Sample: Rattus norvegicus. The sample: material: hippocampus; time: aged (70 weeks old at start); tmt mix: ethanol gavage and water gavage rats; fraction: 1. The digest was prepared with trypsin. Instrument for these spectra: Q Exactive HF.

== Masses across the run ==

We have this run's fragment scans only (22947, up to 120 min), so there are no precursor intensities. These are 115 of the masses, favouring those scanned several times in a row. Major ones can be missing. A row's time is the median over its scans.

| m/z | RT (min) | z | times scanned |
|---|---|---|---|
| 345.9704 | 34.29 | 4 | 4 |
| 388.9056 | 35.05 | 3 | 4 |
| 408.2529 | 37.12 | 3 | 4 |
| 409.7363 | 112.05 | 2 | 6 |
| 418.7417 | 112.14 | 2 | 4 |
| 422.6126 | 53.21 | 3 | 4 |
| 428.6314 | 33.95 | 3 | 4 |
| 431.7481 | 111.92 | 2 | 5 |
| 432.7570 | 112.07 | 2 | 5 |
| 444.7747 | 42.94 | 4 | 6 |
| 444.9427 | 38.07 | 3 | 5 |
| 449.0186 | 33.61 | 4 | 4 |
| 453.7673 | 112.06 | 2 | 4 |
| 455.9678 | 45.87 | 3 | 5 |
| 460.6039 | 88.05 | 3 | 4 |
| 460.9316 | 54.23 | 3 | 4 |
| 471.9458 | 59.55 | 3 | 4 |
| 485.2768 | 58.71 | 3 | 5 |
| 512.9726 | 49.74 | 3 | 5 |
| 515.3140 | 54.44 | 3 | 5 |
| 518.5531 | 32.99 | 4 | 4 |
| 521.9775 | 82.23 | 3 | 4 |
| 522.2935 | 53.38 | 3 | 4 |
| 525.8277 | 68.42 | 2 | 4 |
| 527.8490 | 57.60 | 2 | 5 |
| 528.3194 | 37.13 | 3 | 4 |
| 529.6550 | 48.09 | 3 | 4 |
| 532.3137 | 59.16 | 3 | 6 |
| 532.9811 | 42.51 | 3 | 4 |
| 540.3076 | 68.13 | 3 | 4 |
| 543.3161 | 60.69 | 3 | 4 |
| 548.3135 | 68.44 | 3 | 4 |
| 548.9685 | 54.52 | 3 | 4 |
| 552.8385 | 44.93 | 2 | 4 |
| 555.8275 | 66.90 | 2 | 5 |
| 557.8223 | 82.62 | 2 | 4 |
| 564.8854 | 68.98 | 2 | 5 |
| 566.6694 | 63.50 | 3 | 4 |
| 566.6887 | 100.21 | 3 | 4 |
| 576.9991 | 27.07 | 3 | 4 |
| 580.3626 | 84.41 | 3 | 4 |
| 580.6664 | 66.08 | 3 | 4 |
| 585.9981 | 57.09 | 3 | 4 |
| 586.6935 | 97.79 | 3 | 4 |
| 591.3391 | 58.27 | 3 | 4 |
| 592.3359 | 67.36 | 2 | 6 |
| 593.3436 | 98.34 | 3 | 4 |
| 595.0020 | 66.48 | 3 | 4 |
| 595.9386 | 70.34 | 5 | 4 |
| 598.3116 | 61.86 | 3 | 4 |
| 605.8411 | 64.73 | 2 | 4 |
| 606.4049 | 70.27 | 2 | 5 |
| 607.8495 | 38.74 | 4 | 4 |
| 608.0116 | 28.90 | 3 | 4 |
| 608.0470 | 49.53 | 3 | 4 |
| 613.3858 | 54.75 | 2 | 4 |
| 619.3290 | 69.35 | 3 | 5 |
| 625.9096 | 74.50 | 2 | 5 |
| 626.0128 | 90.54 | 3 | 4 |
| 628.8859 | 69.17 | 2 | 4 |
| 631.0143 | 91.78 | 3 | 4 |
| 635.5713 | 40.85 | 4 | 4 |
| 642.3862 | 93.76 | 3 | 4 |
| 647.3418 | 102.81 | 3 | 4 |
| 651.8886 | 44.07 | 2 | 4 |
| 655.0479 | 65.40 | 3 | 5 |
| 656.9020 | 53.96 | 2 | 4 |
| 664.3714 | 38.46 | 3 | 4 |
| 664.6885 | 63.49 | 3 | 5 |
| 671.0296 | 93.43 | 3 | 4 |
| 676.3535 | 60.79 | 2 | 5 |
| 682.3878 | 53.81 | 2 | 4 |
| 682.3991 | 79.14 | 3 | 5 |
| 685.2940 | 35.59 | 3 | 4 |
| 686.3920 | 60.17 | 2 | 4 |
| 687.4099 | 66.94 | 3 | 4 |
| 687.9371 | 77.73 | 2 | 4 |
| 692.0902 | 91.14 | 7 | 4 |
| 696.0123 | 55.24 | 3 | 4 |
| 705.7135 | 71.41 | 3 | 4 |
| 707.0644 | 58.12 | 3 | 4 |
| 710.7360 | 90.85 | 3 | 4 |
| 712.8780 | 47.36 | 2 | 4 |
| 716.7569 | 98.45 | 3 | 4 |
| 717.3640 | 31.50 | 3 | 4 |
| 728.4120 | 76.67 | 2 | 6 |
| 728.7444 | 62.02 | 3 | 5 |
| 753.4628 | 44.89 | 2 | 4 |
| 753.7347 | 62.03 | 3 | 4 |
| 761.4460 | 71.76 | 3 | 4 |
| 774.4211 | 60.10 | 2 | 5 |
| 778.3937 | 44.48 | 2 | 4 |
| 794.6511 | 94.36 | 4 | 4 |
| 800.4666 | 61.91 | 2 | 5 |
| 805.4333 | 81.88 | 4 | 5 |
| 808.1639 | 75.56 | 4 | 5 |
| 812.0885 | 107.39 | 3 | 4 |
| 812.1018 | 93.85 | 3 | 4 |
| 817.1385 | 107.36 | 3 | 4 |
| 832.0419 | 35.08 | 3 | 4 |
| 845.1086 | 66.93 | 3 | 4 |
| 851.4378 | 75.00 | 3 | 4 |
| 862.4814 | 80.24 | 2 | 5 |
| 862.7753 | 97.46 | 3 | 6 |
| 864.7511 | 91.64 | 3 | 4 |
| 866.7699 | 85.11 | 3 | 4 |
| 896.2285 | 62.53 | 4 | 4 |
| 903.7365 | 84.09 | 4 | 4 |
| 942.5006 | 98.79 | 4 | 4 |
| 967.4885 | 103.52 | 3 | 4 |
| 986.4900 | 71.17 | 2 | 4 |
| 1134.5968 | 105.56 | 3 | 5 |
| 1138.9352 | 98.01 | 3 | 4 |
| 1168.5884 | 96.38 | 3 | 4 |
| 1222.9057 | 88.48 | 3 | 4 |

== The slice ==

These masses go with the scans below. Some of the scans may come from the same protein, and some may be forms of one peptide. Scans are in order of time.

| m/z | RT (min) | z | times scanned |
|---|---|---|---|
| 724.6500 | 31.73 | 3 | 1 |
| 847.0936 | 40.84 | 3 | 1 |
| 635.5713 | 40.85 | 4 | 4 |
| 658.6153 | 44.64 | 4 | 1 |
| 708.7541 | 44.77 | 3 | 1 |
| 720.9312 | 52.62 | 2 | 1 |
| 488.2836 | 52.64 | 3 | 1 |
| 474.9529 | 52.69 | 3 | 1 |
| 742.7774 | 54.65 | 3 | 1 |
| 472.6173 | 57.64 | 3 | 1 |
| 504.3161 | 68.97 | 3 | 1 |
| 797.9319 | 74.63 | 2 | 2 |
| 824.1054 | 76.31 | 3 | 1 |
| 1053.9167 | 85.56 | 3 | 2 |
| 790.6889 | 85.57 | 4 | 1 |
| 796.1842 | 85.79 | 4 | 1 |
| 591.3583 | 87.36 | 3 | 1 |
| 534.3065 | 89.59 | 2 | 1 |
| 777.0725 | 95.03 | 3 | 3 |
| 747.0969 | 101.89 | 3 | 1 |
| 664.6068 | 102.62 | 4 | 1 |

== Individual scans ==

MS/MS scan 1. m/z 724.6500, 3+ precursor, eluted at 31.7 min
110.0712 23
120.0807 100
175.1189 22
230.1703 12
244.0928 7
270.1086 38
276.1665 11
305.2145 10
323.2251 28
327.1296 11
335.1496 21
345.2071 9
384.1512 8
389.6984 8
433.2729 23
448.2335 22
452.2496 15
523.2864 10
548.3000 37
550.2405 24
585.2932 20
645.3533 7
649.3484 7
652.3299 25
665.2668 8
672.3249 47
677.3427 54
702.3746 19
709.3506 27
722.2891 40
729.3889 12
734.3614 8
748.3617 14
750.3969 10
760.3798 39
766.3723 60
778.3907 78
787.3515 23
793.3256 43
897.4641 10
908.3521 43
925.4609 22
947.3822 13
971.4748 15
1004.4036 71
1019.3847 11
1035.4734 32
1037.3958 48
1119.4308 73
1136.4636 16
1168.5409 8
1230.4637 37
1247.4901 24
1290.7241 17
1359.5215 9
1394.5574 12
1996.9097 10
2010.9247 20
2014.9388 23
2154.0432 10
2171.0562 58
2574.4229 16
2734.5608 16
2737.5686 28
Match: [+304.2071]-QDETFQDGC[+57.0215]DSHLC[+57.0215]R (prob. 99%)
Peak annotations: 120.08 imm. F | 778.39 b4 | 1119.43 y9 | 1004.40 y8 | 677.34 b3 | 672.32 y5 | 760.38 b4-H2O | 1230.46 y10-NH3 | 548.30 b2 | 1247.49 y10 | 110.07 imm. H | 787.35 y6 | 433.27 b1 | 175.12 y1 | 448.23 y3 | 925.46 b5 | 335.15 y2 | 585.29 y4 | 947.38 y7 | 1394.56 y11 | 897.46 a5 | 750.40 a4 | 305.21 cleaved tag | 1168.54 b7 | 244.09 internal QD | 649.35 a3

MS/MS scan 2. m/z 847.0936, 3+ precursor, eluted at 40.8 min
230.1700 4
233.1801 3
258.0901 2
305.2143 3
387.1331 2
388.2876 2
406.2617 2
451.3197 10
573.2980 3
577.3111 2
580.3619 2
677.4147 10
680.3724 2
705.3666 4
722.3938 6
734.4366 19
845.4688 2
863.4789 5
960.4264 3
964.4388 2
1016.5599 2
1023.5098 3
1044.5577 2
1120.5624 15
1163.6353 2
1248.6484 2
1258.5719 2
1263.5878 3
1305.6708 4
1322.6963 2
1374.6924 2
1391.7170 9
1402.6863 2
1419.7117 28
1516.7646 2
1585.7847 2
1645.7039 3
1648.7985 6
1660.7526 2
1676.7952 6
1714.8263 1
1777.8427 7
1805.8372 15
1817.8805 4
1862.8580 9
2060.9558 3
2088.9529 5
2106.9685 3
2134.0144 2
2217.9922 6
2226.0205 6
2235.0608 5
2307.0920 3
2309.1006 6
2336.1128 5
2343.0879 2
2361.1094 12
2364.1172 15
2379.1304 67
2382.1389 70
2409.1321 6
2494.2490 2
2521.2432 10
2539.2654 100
Match: [+304.2071]-TC[+57.0215]RPPQFGGNPC[+57.0215]EGPEK[+304.2071] (prob. 99%)
Peak annotations: 2539.27 prec | 1419.71 b10 | 734.44 y4 | 1805.84 b13 | 1120.56 y7 | 677.41 y3 | 451.32 y1 | 1862.86 b14 | 1391.72 a10 | 1777.84 a13 | 722.39 b3 | 1676.80 b12 | 1648.80 a12 | 2088.95 b16 | 863.48 y5 | 705.37 b3-NH3 | 1817.88 y14 | 1305.67 b9 | 305.21 cleaved tag | 1023.51 y6 | 2060.96 a16 | 1516.76 b11 | 1402.69 b10-NH3 | 1044.56 b6 | 845.47 y5-H2O | 1248.65 b8 | 580.36 y2 | 2134.01 y16 | 406.26 b1 | 387.13 internal PC[+57.0215]E | 1016.56 a6

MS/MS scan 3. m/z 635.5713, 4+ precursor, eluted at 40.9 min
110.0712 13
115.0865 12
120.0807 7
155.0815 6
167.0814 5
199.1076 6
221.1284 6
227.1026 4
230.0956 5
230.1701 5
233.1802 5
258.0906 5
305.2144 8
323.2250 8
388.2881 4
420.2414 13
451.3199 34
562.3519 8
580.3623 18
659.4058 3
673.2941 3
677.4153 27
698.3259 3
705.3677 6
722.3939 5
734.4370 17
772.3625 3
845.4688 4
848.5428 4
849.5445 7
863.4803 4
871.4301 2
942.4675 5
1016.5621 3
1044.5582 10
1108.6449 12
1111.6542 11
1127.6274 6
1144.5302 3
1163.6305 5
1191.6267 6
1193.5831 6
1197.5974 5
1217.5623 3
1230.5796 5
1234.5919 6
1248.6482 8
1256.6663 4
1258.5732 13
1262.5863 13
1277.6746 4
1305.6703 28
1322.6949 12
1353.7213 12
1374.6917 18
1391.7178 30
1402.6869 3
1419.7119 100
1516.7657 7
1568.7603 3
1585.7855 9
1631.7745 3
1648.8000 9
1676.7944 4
Same neutral mass as scan 2, in a different charge state and at about the same time. Recurring here: that scan's b10, b11, b12, y1, y2, y3, y4 and y5.
Match: [+304.2071]-TC[+57.0215]RPPQFGGNPC[+57.0215]EGPEK[+304.2071] (prob. 99%)
Peak annotations: 1419.71 b10 | 451.32 y1 | 1391.72 a10 | 1305.67 b9 | 677.42 y3 | 580.36 y2 | 734.44 y4 | 1044.56 b6 | 1648.80 a12 | 562.35 y2-H2O | 1248.65 b8 | 305.21 cleaved tag | 1516.77 b11 | 120.08 imm. F | 1191.63 b7 | 155.08 internal GP | 705.37 b3-NH3 | 199.11 internal PE-CO | 230.10 internal PC[+57.0215]-CO | 722.39 b3 | 1163.63 a7 | 258.09 internal PC[+57.0215] | 863.48 y5 | 1277.67 a9 | 1676.79 b12 | 227.10 internal PE | 845.47 y5-H2O | 659.41 y3-H2O | 1016.56 a6 | 1402.69 b10-NH3

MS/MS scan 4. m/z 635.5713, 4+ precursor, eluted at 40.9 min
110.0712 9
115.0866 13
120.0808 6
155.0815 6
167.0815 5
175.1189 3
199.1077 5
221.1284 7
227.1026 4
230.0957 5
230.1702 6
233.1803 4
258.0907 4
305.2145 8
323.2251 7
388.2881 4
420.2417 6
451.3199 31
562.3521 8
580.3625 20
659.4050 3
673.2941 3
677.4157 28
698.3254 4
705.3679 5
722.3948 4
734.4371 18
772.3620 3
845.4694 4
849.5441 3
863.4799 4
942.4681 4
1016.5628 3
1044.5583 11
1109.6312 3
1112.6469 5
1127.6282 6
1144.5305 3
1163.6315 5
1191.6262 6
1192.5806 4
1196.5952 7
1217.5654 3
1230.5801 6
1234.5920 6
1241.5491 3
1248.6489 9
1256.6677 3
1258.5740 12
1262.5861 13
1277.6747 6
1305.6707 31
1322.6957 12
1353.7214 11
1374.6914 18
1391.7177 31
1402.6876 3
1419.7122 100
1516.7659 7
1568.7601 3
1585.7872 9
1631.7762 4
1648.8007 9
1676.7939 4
Same precursor as scan 3 and at about the same time. Shared peaks include that scan's b10, b11, b12, y1, y2, y3, y4 and y5.
Match: [+304.2071]-TC[+57.0215]RPPQFGGNPC[+57.0215]EGPEK[+304.2071] (prob. 99%)
Peak annotations: 1419.71 b10 | 451.32 y1 | 1391.72 a10 | 1305.67 b9 | 677.42 y3 | 580.36 y2 | 734.44 y4 | 1044.56 b6 | 1648.80 a12 | 1248.65 b8 | 562.35 y2-H2O | 305.21 cleaved tag | 1516.77 b11 | 1191.63 b7 | 120.08 imm. F | 155.08 internal GP | 1277.67 a9 | 230.10 internal PC[+57.0215]-CO | 705.37 b3-NH3 | 1163.63 a7 | 199.11 internal PE-CO | 722.39 b3 | 863.48 y5 | 258.09 internal PC[+57.0215] | 227.10 internal PE | 845.47 y5-H2O | 1676.79 b12 | 659.41 y3-H2O | 1016.56 a6 | 1402.69 b10-NH3

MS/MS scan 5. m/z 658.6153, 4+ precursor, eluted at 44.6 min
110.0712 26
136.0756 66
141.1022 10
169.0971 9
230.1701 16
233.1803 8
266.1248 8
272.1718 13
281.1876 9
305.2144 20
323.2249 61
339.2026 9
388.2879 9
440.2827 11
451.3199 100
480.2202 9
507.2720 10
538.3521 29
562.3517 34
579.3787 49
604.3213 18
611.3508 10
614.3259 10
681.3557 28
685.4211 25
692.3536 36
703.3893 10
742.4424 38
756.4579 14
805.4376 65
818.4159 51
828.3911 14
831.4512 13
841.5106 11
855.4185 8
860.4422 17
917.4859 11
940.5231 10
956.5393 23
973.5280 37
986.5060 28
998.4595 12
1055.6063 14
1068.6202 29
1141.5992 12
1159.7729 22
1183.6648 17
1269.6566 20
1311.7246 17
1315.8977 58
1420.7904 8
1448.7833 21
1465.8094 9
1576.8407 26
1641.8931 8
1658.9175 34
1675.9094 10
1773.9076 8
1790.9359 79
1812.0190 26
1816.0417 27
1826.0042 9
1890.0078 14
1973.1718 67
Match: [+304.2071]-LGQSDPAPLQHQVDVYQK[+304.2071] (prob. 99%)
Peak annotations: 451.32 y1 | 1790.94 b14 | 136.08 imm. Y | 805.44 b5 | 579.38 y2 | 742.44 y3 | 973.53 b7 | 1658.92 y11 | 562.35 y2-NH3 | 1576.84 b12 | 110.07 imm. H | 956.54 y5 | 1448.78 b11 | 305.21 cleaved tag | 604.32 internal PLQHQ | 1183.66 b9 | 1311.72 b10 | 1890.01 b15 | 1055.61 y6 | 841.51 y4 | 141.10 internal PA-CO | 703.39 internal PLQHQV | 1675.91 b13 | 169.10 internal PA | 339.20 internal PLQ | 480.22 internal HQVD | 266.12 internal QH | 1773.91 b14-NH3 | 1641.89 y11-NH3 | 1420.79 a11

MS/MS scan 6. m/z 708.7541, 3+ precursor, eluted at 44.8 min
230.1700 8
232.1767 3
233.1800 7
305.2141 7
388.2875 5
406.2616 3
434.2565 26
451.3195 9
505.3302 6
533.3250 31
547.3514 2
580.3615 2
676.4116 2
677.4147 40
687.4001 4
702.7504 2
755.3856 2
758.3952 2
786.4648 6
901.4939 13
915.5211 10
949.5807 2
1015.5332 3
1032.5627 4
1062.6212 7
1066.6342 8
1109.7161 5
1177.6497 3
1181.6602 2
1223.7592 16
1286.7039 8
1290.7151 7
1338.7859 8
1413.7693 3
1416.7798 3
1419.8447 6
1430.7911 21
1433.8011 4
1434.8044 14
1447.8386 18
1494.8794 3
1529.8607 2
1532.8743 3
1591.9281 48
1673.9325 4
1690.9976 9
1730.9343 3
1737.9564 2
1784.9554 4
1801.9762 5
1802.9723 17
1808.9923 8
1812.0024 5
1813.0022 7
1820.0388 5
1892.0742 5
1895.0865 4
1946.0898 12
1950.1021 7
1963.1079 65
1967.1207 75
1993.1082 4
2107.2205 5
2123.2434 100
Match: [+304.2071]-EVPGVDNK[+304.2071]PEK[+304.2071] (prob. 99%)
Peak annotations: 1591.93 y9 | 677.41 y3 | 533.33 b2 | 434.26 b1 | 1447.84 b8 | 1223.76 y5 | 901.49 b6 | 915.52 internal PGVDNK[+304.2071] | 1691.00 y10 | 451.32 y1 | 1338.79 y6 | 305.21 cleaved tag | 1062.62 prec++ | 505.33 a2 | 1419.84 y7-H2O | 786.46 b5 | 1109.72 y4 | 687.40 b4 | 1673.93 b10 | 1015.53 b7 | 1494.88 y8 | 406.26 a1 | 702.75 prec-H2O+++ | 580.36 y2

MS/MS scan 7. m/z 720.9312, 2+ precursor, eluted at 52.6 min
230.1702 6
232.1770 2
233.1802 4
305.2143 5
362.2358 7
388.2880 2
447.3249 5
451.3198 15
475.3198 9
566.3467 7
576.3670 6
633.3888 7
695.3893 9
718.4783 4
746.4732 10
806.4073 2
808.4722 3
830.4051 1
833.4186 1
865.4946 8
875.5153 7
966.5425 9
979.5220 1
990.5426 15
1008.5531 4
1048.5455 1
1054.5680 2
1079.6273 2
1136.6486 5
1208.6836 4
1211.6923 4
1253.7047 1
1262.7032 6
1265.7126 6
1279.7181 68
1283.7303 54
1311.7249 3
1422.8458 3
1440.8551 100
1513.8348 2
Match: [+304.2071]-GITGIEDK[+304.2071] (prob. 99%)
Peak annotations: 1440.86 prec | 990.54 b7 | 451.32 y1 | 746.47 b5 | 966.54 y6 | 695.39 y3 | 475.32 b2 | 865.49 y5 | 362.24 b1 | 875.52 b6 | 633.39 b4 | 566.35 y2 | 576.37 b3 | 447.32 a2 | 305.21 cleaved tag | 718.48 a5 | 808.47 y4 | 1079.63 y7

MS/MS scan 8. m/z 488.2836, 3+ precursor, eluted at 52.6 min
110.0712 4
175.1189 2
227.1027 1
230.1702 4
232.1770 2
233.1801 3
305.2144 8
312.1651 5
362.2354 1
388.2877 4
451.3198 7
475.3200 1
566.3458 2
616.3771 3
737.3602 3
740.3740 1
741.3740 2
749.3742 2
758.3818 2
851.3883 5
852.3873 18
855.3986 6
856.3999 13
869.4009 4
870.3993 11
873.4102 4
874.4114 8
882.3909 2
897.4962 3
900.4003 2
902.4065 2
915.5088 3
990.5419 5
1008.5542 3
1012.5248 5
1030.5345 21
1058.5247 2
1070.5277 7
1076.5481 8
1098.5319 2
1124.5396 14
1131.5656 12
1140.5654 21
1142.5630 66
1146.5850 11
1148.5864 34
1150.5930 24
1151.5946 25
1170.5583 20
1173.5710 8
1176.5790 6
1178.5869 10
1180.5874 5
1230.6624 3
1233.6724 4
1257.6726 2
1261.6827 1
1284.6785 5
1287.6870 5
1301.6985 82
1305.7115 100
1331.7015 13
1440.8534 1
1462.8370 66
Match: none found

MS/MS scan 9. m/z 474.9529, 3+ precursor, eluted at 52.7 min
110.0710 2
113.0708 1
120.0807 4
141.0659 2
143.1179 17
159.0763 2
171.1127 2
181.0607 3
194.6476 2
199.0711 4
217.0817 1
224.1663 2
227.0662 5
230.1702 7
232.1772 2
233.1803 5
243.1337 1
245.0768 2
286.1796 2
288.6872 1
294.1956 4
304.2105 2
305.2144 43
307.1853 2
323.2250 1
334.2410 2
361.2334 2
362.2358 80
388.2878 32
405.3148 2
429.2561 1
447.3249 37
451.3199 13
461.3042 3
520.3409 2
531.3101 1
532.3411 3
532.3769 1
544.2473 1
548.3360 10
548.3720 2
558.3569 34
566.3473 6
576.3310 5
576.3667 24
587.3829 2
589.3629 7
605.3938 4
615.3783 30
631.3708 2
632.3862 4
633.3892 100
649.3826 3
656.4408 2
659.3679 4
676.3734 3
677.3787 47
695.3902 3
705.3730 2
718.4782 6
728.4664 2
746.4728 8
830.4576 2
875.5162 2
Relative to scan 7, this peptide measures about 18.01 Da lighter. Recurring here: scan 7's b1, b3, b4, b5, y1 and y2. Shifted by that mass: scan 7's y3 to 677.38.
Match: [+304.2071]-GITGIE[-18.0106]DK[+304.2071] (prob. 75%) or [+304.2071]-GITGIED[-18.0106]K[+304.2071] (prob. 15%)
The doubt is over which residue is modified.
Peak annotations, assuming the first: 633.39 b4 | 362.24 b1 | 677.38 y3 | 305.21 cleaved tag | 447.32 a2 | 558.36 b3-H2O | 615.38 b4-H2O | 576.37 b3 | 143.12 internal GI-CO | 451.32 y1 | 548.34 y2-H2O | 746.47 b5 | 566.35 y2 | 718.48 a5 | 227.07 internal E[-18.0106]D | 199.07 internal E[-18.0106]D-CO | 659.37 y3-H2O | 605.39 a4 | 334.24 a1 | 171.11 internal GI | 548.37 a3 | 728.47 b5-H2O | 141.07 internal TG-H2O | 159.08 internal TG | 830.46 y5-NH3 | 531.31 y7++

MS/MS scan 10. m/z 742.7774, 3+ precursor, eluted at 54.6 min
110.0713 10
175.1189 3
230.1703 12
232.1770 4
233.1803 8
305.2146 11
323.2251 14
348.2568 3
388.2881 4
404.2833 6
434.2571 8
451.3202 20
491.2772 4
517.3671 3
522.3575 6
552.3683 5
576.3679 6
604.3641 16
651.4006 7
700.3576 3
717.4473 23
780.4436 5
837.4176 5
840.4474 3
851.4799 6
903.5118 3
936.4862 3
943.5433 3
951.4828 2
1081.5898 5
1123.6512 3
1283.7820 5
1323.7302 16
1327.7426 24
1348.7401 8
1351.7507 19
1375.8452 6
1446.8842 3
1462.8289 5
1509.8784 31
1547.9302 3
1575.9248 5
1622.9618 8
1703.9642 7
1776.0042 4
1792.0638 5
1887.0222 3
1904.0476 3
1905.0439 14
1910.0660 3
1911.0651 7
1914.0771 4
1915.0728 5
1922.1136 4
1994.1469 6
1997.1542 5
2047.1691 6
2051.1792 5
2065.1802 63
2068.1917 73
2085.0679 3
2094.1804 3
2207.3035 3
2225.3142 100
Match: [+304.2071]-EGILPEK[+304.2071]AEEAK[+304.2071] (prob. 99%)
Peak annotations: 1509.88 y8 | 717.45 b4 | 451.32 y1 | 604.36 b3 | 305.21 cleaved tag | 1622.96 y9 | 434.26 b1 | 651.40 y3 | 522.36 y2 | 851.48 y5 | 576.37 a3 | 1375.85 b7 | 780.44 y4 | 1283.78 y6 | 1575.92 b9 | 1776.00 b11 | 491.28 b2 | 1446.88 b8 | 1547.93 a9 | 943.54 b6

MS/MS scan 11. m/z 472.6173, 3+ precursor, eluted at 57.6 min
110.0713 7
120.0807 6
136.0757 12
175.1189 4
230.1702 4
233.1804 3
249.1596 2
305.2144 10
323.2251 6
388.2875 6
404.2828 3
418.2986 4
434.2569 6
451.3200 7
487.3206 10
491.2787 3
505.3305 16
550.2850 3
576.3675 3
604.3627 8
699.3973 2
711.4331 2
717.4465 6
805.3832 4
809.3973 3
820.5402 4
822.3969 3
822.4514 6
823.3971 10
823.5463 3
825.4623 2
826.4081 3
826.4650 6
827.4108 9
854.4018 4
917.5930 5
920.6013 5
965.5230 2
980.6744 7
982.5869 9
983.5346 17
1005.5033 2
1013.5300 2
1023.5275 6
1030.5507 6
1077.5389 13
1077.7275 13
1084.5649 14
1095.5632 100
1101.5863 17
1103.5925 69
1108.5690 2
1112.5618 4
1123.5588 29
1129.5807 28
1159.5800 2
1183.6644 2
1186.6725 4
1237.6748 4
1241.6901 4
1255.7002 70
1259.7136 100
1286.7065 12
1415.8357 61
Match: [+304.2071]-EGILPEK[+304.2071] + a sodium ion in place of a proton (+21.982 Da) (site open) (prob. 40%)
Peak annotations: 1415.84 prec | 305.21 cleaved tag | 982.59 y6 | 604.36 b3 | 451.32 y1 | 717.45 b4 | 434.26 b1 | 576.37 a3 | 491.28 b2 | 699.40 y3 | 965.52 b6

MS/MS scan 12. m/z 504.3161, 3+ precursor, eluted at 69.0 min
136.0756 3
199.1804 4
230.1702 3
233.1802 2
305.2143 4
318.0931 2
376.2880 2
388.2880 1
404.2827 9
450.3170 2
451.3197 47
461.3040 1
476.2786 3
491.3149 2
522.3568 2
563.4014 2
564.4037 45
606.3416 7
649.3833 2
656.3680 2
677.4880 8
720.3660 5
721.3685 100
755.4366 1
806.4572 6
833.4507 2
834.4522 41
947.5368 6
Match: [+304.2071]-VSDDIIIK[+304.2071] (prob. 99%)
Peak annotations: 721.37 b4 | 451.32 y1 | 564.40 y2 | 834.45 b5 | 404.28 b1 | 677.49 y3 | 606.34 b3 | 806.46 a5 | 947.54 b6 | 305.21 cleaved tag | 491.31 b2 | 376.29 a1 | 318.09 internal SDD

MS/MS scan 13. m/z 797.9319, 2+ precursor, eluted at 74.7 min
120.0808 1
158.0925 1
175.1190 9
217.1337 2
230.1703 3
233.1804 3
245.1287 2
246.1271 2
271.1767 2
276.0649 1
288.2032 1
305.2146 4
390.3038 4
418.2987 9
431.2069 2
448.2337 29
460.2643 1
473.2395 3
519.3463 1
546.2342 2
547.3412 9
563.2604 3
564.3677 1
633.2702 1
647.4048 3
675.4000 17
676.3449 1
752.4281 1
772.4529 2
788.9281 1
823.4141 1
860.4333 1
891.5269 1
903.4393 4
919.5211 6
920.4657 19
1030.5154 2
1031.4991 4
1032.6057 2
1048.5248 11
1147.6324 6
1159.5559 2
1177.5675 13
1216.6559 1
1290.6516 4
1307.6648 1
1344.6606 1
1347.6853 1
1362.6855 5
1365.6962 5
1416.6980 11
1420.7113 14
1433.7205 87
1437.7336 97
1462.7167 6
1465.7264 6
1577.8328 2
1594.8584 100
Match: [+304.2071]-LEQPFIDC[+57.0215]IR (prob. 99%)
Peak annotations: 1594.86 prec | 448.23 y3 | 920.47 y7 | 675.40 b3 | 1177.57 y9 | 1048.52 y8 | 175.12 y1 | 547.34 b2 | 418.30 b1 | 1147.63 b7 | 919.52 b5 | 1031.50 y8-NH3 | 903.44 y7-NH3 | 390.30 a1 | 305.21 cleaved tag | 563.26 y4 | 473.24 internal PFID | 647.40 a3 | 1032.61 b6 | 546.23 y4-NH3 | 431.21 y3-NH3 | 1030.52 y8-H2O | 772.45 b4 | 271.18 y2-NH3 | 1159.56 y9-H2O | 676.34 y5 | 891.53 a5 | 288.20 y2 | 1307.66 b8 | 519.35 a2 | 788.93 prec-H2O++ | 823.41 y6 | 633.27 internal PFIDC[+57.0215] | 158.09 y1-NH3 | 120.08 imm. F

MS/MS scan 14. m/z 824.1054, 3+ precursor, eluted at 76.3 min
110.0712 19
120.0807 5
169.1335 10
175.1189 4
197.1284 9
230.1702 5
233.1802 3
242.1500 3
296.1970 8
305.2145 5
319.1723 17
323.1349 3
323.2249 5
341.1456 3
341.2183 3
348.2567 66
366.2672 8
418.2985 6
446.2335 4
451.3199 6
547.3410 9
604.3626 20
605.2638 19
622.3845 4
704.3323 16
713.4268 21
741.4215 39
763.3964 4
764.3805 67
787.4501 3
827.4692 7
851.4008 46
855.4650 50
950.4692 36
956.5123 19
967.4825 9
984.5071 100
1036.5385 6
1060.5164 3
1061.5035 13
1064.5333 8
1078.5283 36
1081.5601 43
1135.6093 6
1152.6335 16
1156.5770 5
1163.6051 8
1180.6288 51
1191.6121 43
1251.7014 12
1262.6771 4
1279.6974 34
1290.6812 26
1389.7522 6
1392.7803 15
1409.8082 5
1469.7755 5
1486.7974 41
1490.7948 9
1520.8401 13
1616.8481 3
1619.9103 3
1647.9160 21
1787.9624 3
Match: [+304.2071]-LEGHNEPVVLQVFVGNDSGR (prob. 99%)
Peak annotations: 984.51 b6 | 1180.63 b8 | 855.47 b5 | 851.40 y8 | 1081.56 b7 | 1191.61 y11 | 1486.80 y14 | 741.42 b4 | 1078.53 y10 | 950.47 y9 | 1279.70 b9 | 1290.68 y12 | 713.43 a4 | 604.36 b3 | 110.07 imm. H | 605.26 y6 | 956.51 a6 | 319.17 y3 | 1152.63 a8 | 704.33 y7 | 1392.78 b10 | 1520.84 b11 | 1061.50 y10-NH3 | 1251.70 a9 | 169.13 internal PV-CO | 967.48 b6-NH3 | 197.13 internal PV | 547.34 b2 | 1163.61 b8-NH3 | 1064.53 b7-NH3 | 296.20 internal PVV | 827.47 a5 | 418.30 b1 | 1389.75 y13 | 305.21 cleaved tag | 120.08 imm. F | 1469.78 y14-NH3 | 175.12 y1 | 1262.68 b9-NH3 | 341.15 internal NEP | 323.13 internal NEP-H2O | 1619.91 b12 | 1060.52 y10-H2O | 341.22 internal VLQ | 242.15 internal LQ

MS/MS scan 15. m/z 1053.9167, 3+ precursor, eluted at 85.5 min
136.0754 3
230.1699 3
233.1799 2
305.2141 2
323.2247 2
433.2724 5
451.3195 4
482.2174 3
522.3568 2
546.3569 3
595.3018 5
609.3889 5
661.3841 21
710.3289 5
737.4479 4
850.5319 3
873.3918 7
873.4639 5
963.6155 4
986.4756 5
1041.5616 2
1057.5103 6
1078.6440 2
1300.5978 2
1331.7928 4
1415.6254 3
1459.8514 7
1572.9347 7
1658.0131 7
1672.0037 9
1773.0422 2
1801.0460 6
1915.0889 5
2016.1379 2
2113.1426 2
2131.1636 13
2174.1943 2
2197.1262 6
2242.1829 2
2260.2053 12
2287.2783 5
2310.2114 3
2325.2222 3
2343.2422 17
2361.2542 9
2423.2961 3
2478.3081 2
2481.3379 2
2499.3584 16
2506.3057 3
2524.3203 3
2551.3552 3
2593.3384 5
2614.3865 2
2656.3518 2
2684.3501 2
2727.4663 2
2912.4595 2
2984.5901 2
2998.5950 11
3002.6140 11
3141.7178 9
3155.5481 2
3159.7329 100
Match: [+304.2071]-QIDPDLGSQEDFK[+304.2071]DLLQSAK[+304.2071] (prob. 99%)
Peak annotations: 3159.73 prec | 661.38 b3 | 2499.36 y17 | 1658.01 y9 | 2197.13 b14 | 873.46 b5 | 2287.28 y15 | 609.39 y3 | 433.27 b1 | 737.45 y4 | 451.32 y1 | 963.62 y6 | 2423.30 b16 | 2310.21 b15 | 546.36 b2 | 850.53 y5 | 2551.36 b17 | 1773.04 y10 | 2174.19 y14 | 522.36 y2 | 1078.64 y7 | 1041.56 b13++ | 2614.39 y18 | 305.21 cleaved tag | 2481.34 y17-H2O | 2727.47 y19

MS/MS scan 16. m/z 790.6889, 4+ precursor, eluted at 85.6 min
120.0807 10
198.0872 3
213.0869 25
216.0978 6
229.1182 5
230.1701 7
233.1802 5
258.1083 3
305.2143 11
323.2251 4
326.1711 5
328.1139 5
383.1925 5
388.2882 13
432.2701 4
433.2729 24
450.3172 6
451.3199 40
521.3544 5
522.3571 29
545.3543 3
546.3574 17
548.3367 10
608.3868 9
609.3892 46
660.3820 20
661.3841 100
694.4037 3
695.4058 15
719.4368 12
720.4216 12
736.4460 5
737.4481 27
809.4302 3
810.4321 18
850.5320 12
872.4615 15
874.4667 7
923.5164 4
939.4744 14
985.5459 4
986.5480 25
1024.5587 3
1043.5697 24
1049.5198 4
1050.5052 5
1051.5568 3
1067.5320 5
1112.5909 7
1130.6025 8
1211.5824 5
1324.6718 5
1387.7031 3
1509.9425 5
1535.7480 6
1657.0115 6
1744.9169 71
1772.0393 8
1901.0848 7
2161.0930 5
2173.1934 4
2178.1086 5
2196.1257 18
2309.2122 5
The same neutral mass as scan 15, at another charge and at about the same time. The peaks in common include scan 15's b1, b2, b3, y1, y2, y3, y4 and y5.
Match: [+304.2071]-QIDPDLGSQEDFK[+304.2071]DLLQSAK[+304.2071] (prob. 99%)
Peak annotations: 661.38 b3 | 609.39 y3 | 451.32 y1 | 522.36 y2 | 737.45 y4 | 213.09 internal DP | 986.55 b6 | 1043.57 b7 | 433.27 b1 | 810.43 internal DFK[+304.2071]D | 546.36 b2 | 695.41 internal DFK[+304.2071] | 720.42 y4-NH3 | 719.44 y4-H2O | 850.53 y5 | 305.21 cleaved tag | 120.08 imm. F | 548.34 internal K[+304.2071]D | 1130.60 b8 | 1112.59 b8-H2O | 216.10 internal SQ | 328.11 internal DPD | 383.19 internal PDLG | 326.17 internal IDP | 229.12 internal ID | 258.11 internal QE | 1387.70 b10 | 198.09 internal SQ-H2O

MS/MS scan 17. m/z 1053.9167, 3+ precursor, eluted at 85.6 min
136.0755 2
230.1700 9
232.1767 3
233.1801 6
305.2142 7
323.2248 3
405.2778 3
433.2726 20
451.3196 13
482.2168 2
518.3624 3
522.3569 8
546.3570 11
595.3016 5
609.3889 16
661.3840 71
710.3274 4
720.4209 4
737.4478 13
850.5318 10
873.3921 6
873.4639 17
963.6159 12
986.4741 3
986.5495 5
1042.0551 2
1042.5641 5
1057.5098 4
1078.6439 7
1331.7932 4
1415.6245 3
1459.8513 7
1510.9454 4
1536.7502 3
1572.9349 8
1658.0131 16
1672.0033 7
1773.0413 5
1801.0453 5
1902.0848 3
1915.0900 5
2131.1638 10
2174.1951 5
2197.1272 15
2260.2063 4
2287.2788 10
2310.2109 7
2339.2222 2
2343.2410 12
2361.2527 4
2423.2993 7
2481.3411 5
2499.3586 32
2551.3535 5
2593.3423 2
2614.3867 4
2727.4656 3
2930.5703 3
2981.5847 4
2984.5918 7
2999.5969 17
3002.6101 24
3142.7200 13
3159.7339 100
Same precursor as scan 15 and at about the same time. Recurring here: scan 15's y7, y9, y10, y14, y15, y17, y18 and y19.
Match: [+304.2071]-QIDPDLGSQEDFK[+304.2071]DLLQSAK[+304.2071] (prob. 99%)
Peak annotations: 3159.73 prec | 661.38 b3 | 2499.36 y17 | 433.27 b1 | 873.46 b5 | 609.39 y3 | 1658.01 y9 | 2197.13 b14 | 451.32 y1 | 737.45 y4 | 963.62 y6 | 546.36 b2 | 850.53 y5 | 2287.28 y15 | 522.36 y2 | 2310.21 b15 | 1078.64 y7 | 305.21 cleaved tag | 2423.30 b16 | 986.55 b6 | 2174.20 y14 | 2481.34 y17-H2O | 2551.35 b17 | 1773.04 y10 | 1510.95 y8 | 2614.39 y18 | 720.42 y4-NH3 | 2727.47 y19 | 405.28 a1 | 1902.08 y11 | 518.36 a2

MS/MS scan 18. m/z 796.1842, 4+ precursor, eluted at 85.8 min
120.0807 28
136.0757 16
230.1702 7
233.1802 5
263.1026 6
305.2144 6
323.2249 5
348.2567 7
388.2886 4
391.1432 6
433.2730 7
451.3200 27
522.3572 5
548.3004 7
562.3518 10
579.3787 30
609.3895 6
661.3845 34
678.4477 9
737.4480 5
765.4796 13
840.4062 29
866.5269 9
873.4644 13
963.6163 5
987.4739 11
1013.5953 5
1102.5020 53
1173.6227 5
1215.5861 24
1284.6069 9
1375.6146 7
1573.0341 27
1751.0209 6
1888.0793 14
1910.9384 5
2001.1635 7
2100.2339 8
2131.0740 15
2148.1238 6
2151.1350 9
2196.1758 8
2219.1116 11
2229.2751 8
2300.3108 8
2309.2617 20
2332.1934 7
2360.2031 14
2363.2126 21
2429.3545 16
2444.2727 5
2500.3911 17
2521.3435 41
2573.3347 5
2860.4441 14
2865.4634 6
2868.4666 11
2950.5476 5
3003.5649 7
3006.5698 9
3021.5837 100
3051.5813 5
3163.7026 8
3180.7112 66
Compared with scan 15, this peptide measures about 21.98 Da heavier. Recurring here: scan 15's b1, b3, b5, y1, y2, y3, y4 and y6. Shifted by that mass: scan 15's b14 to 2219.11, b15 to 2332.19, b17 to 2573.33, y14 to 2196.18, y15 to 2309.26.
Match: [+304.2071]-QIDPDLGSQEDFK[+304.2071]DLLQSAK[+304.2071] + a sodium ion in place of a proton (+21.982 Da) (site open) (prob. 90%)
Peak annotations: 2521.34 y17 | 661.38 b3 | 120.08 imm. F | 451.32 y1 | 2309.26 y15 | 873.46 b5 | 2219.11 b14 | 2196.18 y14 | 2332.19 b15 | 433.27 b1 | 609.39 y3 | 305.21 cleaved tag | 2573.33 b17 | 963.62 y6 | 737.45 y4 | 522.36 y2

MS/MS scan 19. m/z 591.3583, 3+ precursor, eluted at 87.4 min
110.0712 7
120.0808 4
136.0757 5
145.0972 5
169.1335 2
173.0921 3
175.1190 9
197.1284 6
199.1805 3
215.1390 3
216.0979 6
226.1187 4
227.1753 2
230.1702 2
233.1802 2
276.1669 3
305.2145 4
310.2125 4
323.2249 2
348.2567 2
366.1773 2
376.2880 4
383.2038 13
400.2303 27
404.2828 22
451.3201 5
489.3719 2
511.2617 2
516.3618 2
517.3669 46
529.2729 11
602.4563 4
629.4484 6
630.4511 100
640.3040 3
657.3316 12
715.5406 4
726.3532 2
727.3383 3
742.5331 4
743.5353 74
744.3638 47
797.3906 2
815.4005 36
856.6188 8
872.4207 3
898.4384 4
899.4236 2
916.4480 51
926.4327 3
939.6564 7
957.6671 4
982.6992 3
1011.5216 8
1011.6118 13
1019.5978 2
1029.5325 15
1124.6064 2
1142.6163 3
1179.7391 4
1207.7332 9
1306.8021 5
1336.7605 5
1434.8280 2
Match: [+304.2071]-VILLLTASQEPQR (prob. 99%)
Peak annotations: 630.45 b3 | 743.54 b4 | 916.45 y8 | 744.36 y6 | 517.37 b2 | 815.40 y7 | 400.23 y3 | 404.28 b1 | 1029.53 y9 | 383.20 y3-NH3 | 657.33 y5 | 529.27 y4 | 175.12 y1 | 856.62 b5 | 1011.52 y9-H2O | 939.66 b6-H2O | 197.13 internal LT-H2O | 216.10 internal SQ | 145.10 internal TA-CO | 957.67 b6 | 715.54 a4 | 898.44 y8-H2O | 305.21 cleaved tag | 602.46 a3 | 376.29 a1 | 226.12 internal PQ | 173.09 internal TA | 1142.62 y10 | 215.14 internal LT | 640.30 y5-NH3 | 727.34 y6-NH3 | 199.18 internal IL-CO | 1124.61 y10-H2O | 899.42 y8-NH3 | 511.26 y4-H2O | 227.18 internal IL | 797.39 y7-H2O | 726.35 y6-H2O | 489.37 a2

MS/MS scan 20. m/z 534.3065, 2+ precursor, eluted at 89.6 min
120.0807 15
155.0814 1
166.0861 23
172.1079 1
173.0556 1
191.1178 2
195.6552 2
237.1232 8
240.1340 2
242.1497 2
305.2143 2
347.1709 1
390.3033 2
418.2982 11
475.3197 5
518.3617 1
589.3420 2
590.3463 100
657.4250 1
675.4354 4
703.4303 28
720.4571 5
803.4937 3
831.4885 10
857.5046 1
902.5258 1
Match: [+304.2071]-IGDLQAF (prob. 99%)
Peak annotations: 590.35 b3 | 703.43 b4 | 166.09 y1 | 120.08 imm. F | 418.30 b1 | 831.49 b5 | 237.12 y2 | 475.32 b2 | 675.44 a4 | 803.49 a5 | 390.30 a1 | 305.21 cleaved tag | 242.15 internal LQ | 347.17 y3-H2O | 173.06 internal GD | 902.53 b6

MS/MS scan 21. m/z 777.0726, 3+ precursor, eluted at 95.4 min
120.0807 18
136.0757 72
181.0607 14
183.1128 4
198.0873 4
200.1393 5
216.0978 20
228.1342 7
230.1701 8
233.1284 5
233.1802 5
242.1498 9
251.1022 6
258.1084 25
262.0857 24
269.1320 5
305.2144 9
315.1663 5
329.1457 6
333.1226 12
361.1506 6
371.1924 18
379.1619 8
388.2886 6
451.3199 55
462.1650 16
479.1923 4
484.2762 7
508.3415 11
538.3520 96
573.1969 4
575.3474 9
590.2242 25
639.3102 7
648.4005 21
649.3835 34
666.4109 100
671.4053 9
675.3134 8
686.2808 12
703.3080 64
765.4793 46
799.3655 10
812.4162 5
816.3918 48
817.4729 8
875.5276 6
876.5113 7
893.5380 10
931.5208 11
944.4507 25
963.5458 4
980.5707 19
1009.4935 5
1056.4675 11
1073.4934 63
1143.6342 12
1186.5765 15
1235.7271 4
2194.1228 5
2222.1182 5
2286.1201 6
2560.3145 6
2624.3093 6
Match: NM[+15.9949]AEQIIQEIYSQVQSK[+304.2071] (prob. 99%)
Peak annotations: 666.41 y3 | 538.35 y2 | 136.08 imm. Y | 703.31 b6 | 1073.49 b9 | 451.32 y1 | 816.39 b7 | 765.48 y4 | 649.38 y3-NH3 | 590.22 b5 | 258.11 internal EQ | 944.45 b8 | 262.09 b2 | 648.40 y3-H2O | 216.10 internal SQ | 980.57 y6 | 371.19 internal EQI | 462.17 b4 | 1186.58 b10 | 686.28 b6-NH3 | 1143.63 y7 | 333.12 b3 | 1056.47 b9-NH3 | 799.37 b7-NH3 | 893.54 y5 | 242.15 internal QI | 305.21 cleaved tag | 675.31 a6 | 379.16 internal YSQ | 876.51 y5-NH3 | 484.28 internal EQII | 228.13 internal QV | 639.31 b6-CH4SO | 251.10 internal YS | 361.15 internal YSQ-H2O | 875.53 y5-H2O | 329.15 internal AEQ | 315.17 internal SQV | 1009.49 b9-CH4SO | 200.14 internal QV-CO | 963.55 y6-NH3 | 198.09 b2-CH4SO | 573.20 b5-NH3

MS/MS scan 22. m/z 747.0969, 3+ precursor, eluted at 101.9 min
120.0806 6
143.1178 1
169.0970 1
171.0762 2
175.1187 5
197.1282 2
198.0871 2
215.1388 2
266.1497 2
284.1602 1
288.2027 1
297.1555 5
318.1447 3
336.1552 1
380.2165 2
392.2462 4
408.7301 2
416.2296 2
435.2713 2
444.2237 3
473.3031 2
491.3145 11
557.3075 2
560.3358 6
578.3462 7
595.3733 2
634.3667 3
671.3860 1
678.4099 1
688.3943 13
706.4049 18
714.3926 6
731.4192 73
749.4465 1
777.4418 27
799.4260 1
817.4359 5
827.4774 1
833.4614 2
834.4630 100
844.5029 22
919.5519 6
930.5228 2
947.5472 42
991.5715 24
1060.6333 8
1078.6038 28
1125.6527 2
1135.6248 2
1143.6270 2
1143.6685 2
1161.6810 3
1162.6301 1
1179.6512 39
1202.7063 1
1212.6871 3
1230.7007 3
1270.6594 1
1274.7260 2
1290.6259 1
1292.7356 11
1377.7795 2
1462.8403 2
Match: [+304.2071]-SVSQAGLLTSFIPAQFLR (prob. 99%)
Peak annotations: 834.46 b6 | 731.42 y6 | 947.55 b7 | 1179.65 y10 | 1078.60 y9 | 777.44 b5 | 991.57 y8 | 844.50 y7 | 706.40 b4 | 688.39 b4-H2O | 1292.74 y11 | 491.31 b2 | 1060.63 b8 | 578.35 b3 | 120.08 imm. F | 919.55 a7 | 714.39 y6-NH3 | 560.34 b3-H2O | 297.16 internal PAQ | 175.12 y1 | 817.44 b6-NH3 | 392.25 b1 | 1230.70 b10-H2O | 1161.68 b9 | 444.22 internal PAQF | 634.37 y5 | 318.14 internal TSF-H2O | 1274.73 y11-H2O | 215.14 internal LT | 1143.67 b9-H2O | 557.31 internal PAQFL | 930.52 b7-NH3 | 435.27 y3 | 473.30 b2-H2O | 1377.78 b11-H2O | 197.13 internal LT-H2O | 1462.84 y13 | 678.41 a4 | 336.16 internal TSF | 827.48 y7-NH3 | 749.45 a5 | 288.20 y2 | 1162.63 y10-NH3 | 169.10 internal PA

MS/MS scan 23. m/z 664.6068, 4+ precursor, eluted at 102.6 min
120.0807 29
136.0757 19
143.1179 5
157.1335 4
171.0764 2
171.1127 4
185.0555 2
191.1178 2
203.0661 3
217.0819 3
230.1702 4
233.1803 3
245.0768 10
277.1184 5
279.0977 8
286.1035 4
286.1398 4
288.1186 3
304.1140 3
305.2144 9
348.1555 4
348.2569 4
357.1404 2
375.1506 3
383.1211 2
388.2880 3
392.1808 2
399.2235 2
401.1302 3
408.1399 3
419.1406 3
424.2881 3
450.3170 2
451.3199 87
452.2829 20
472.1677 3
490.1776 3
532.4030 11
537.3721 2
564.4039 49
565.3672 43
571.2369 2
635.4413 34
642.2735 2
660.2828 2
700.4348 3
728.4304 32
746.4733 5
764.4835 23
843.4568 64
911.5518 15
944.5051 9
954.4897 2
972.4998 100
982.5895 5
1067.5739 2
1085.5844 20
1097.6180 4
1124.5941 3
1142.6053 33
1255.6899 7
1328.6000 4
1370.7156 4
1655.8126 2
Match: [+304.2071]-FLYDELGLDSTDAFEALK[+304.2071] (prob. 99%)
Peak annotations: 972.50 b5 | 451.32 y1 | 843.46 b4 | 564.40 y2 | 565.37 b2 | 635.44 y3 | 1142.61 b7 | 728.43 b3 | 120.08 imm. F | 764.48 y4 | 452.28 b1 | 1085.58 b6 | 136.08 imm. Y | 911.55 y5 | 245.08 internal DE | 944.51 a5 | 305.21 cleaved tag | 279.10 internal YD | 1255.69 b8 | 277.12 internal FE | 746.47 y4-H2O | 982.59 y6 | 143.12 internal LG-CO | 1370.72 b9 | 286.14 internal GLD | 286.10 internal DST-H2O | 1097.62 y7 | 348.16 internal AFE | 171.11 internal LG | 217.08 internal TD | 288.12 internal TDA | 304.11 internal DST | 419.14 internal DSTD | 1124.59 b7-H2O | 424.29 a1 | 375.15 internal STDA | 203.07 internal DS | 700.43 a3 | 408.14 internal YDE | 537.37 a2 | 392.18 internal LYD | 185.06 internal DS-H2O | 1655.81 b12-H2O | 399.22 internal LGLD | 954.49 b5-H2O | 1067.57 b6-H2O

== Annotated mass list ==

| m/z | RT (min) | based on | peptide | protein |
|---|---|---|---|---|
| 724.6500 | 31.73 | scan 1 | [+304.2071]-QDETFQDGC[+57.0215]DSHLC[+57.0215]R | Vwf |
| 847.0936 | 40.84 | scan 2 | [+304.2071]-TC[+57.0215]RPPQFGGNPC[+57.0215]EGPEK[+304.2071] | Adgrb1 |
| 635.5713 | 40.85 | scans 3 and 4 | [+304.2071]-TC[+57.0215]RPPQFGGNPC[+57.0215]EGPEK[+304.2071] | Adgrb1 |
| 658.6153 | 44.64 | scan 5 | [+304.2071]-LGQSDPAPLQHQVDVYQK[+304.2071] | Tkt |
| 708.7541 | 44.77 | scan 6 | [+304.2071]-EVPGVDNK[+304.2071]PEK[+304.2071] | Adgrb1 |
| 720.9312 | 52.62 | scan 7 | [+304.2071]-GITGIEDK[+304.2071] | Tkt |
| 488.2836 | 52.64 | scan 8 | no label | - |
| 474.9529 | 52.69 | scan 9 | [+304.2071]-GITGIE[-18.0106]DK[+304.2071] (site uncertain) | Tkt |
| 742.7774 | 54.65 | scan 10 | [+304.2071]-EGILPEK[+304.2071]AEEAK[+304.2071] | Ensa |
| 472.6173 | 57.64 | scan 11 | [+304.2071]-EGILPEK[+304.2071] with a sodium ion in place of a proton (+21.982 Da) (unlocalised) (only a guess) | Ensa, if the peptide is right |
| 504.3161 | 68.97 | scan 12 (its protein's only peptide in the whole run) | [+304.2071]-VSDDIIIK[+304.2071] | Pls1 (rests on one peptide) |
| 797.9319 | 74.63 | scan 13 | [+304.2071]-LEQPFIDC[+57.0215]IR | Prepl |
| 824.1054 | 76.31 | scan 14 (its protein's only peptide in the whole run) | [+304.2071]-LEGHNEPVVLQVFVGNDSGR | Nfat5 (rests on one peptide) |
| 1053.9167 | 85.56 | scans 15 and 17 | [+304.2071]-QIDPDLGSQEDFK[+304.2071]DLLQSAK[+304.2071] | Slc3a2 |
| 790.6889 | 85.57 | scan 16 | [+304.2071]-QIDPDLGSQEDFK[+304.2071]DLLQSAK[+304.2071] | Slc3a2 |
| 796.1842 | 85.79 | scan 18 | [+304.2071]-QIDPDLGSQEDFK[+304.2071]DLLQSAK[+304.2071], carrying a sodium ion in place of a proton (+21.982 Da) at an undetermined site | Slc3a2 |
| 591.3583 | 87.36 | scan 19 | [+304.2071]-VILLLTASQEPQR | Vwf |
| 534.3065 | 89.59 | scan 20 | [+304.2071]-IGDLQAF | Slc3a2 (or a close relative) |
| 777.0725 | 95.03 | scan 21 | NM[+15.9949]AEQIIQEIYSQVQSK[+304.2071] | Tkt |
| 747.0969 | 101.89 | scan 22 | [+304.2071]-SVSQAGLLTSFIPAQFLR | Slc3a2 |
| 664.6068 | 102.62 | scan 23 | [+304.2071]-FLYDELGLDSTDAFEALK[+304.2071] | Prepl |

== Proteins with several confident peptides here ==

- Scans 1 and 19: 2 peptides of von Willebrand factor (Vwf, F1M957). These scans cover residues 1380-1392 and 2662-2676 of its 2812 residues.
- Scans 2, 3, 4 and 6: 2 peptides of Adhesion G protein-coupled receptor B1 (Adgrb1, C0HL12). These scans cover residues 431-447 and 1505-1515 of its 1577 residues.
- Scans 5, 7, 9 and 21: 3 peptides of Transketolase (Tkt, P50137). These scans cover residues 187-204, 247-254 and 265-281 of its 623 residues.
- Scans 13 and 23: 2 peptides of Prolyl endopeptidase-like (Prepl, Q5HZA6). These scans cover residues 152-161 and 704-721 of its 726 residues.
- Scans 15, 16, 17, 18, 20 and 22: 3 peptides of Amino acid transporter heavy chain SLC3A2 (Slc3a2, Q794F9). These scans cover residues 120-126, 172-191 and 328-345 of its 527 residues. 1 of the peptides could also come from a close relative.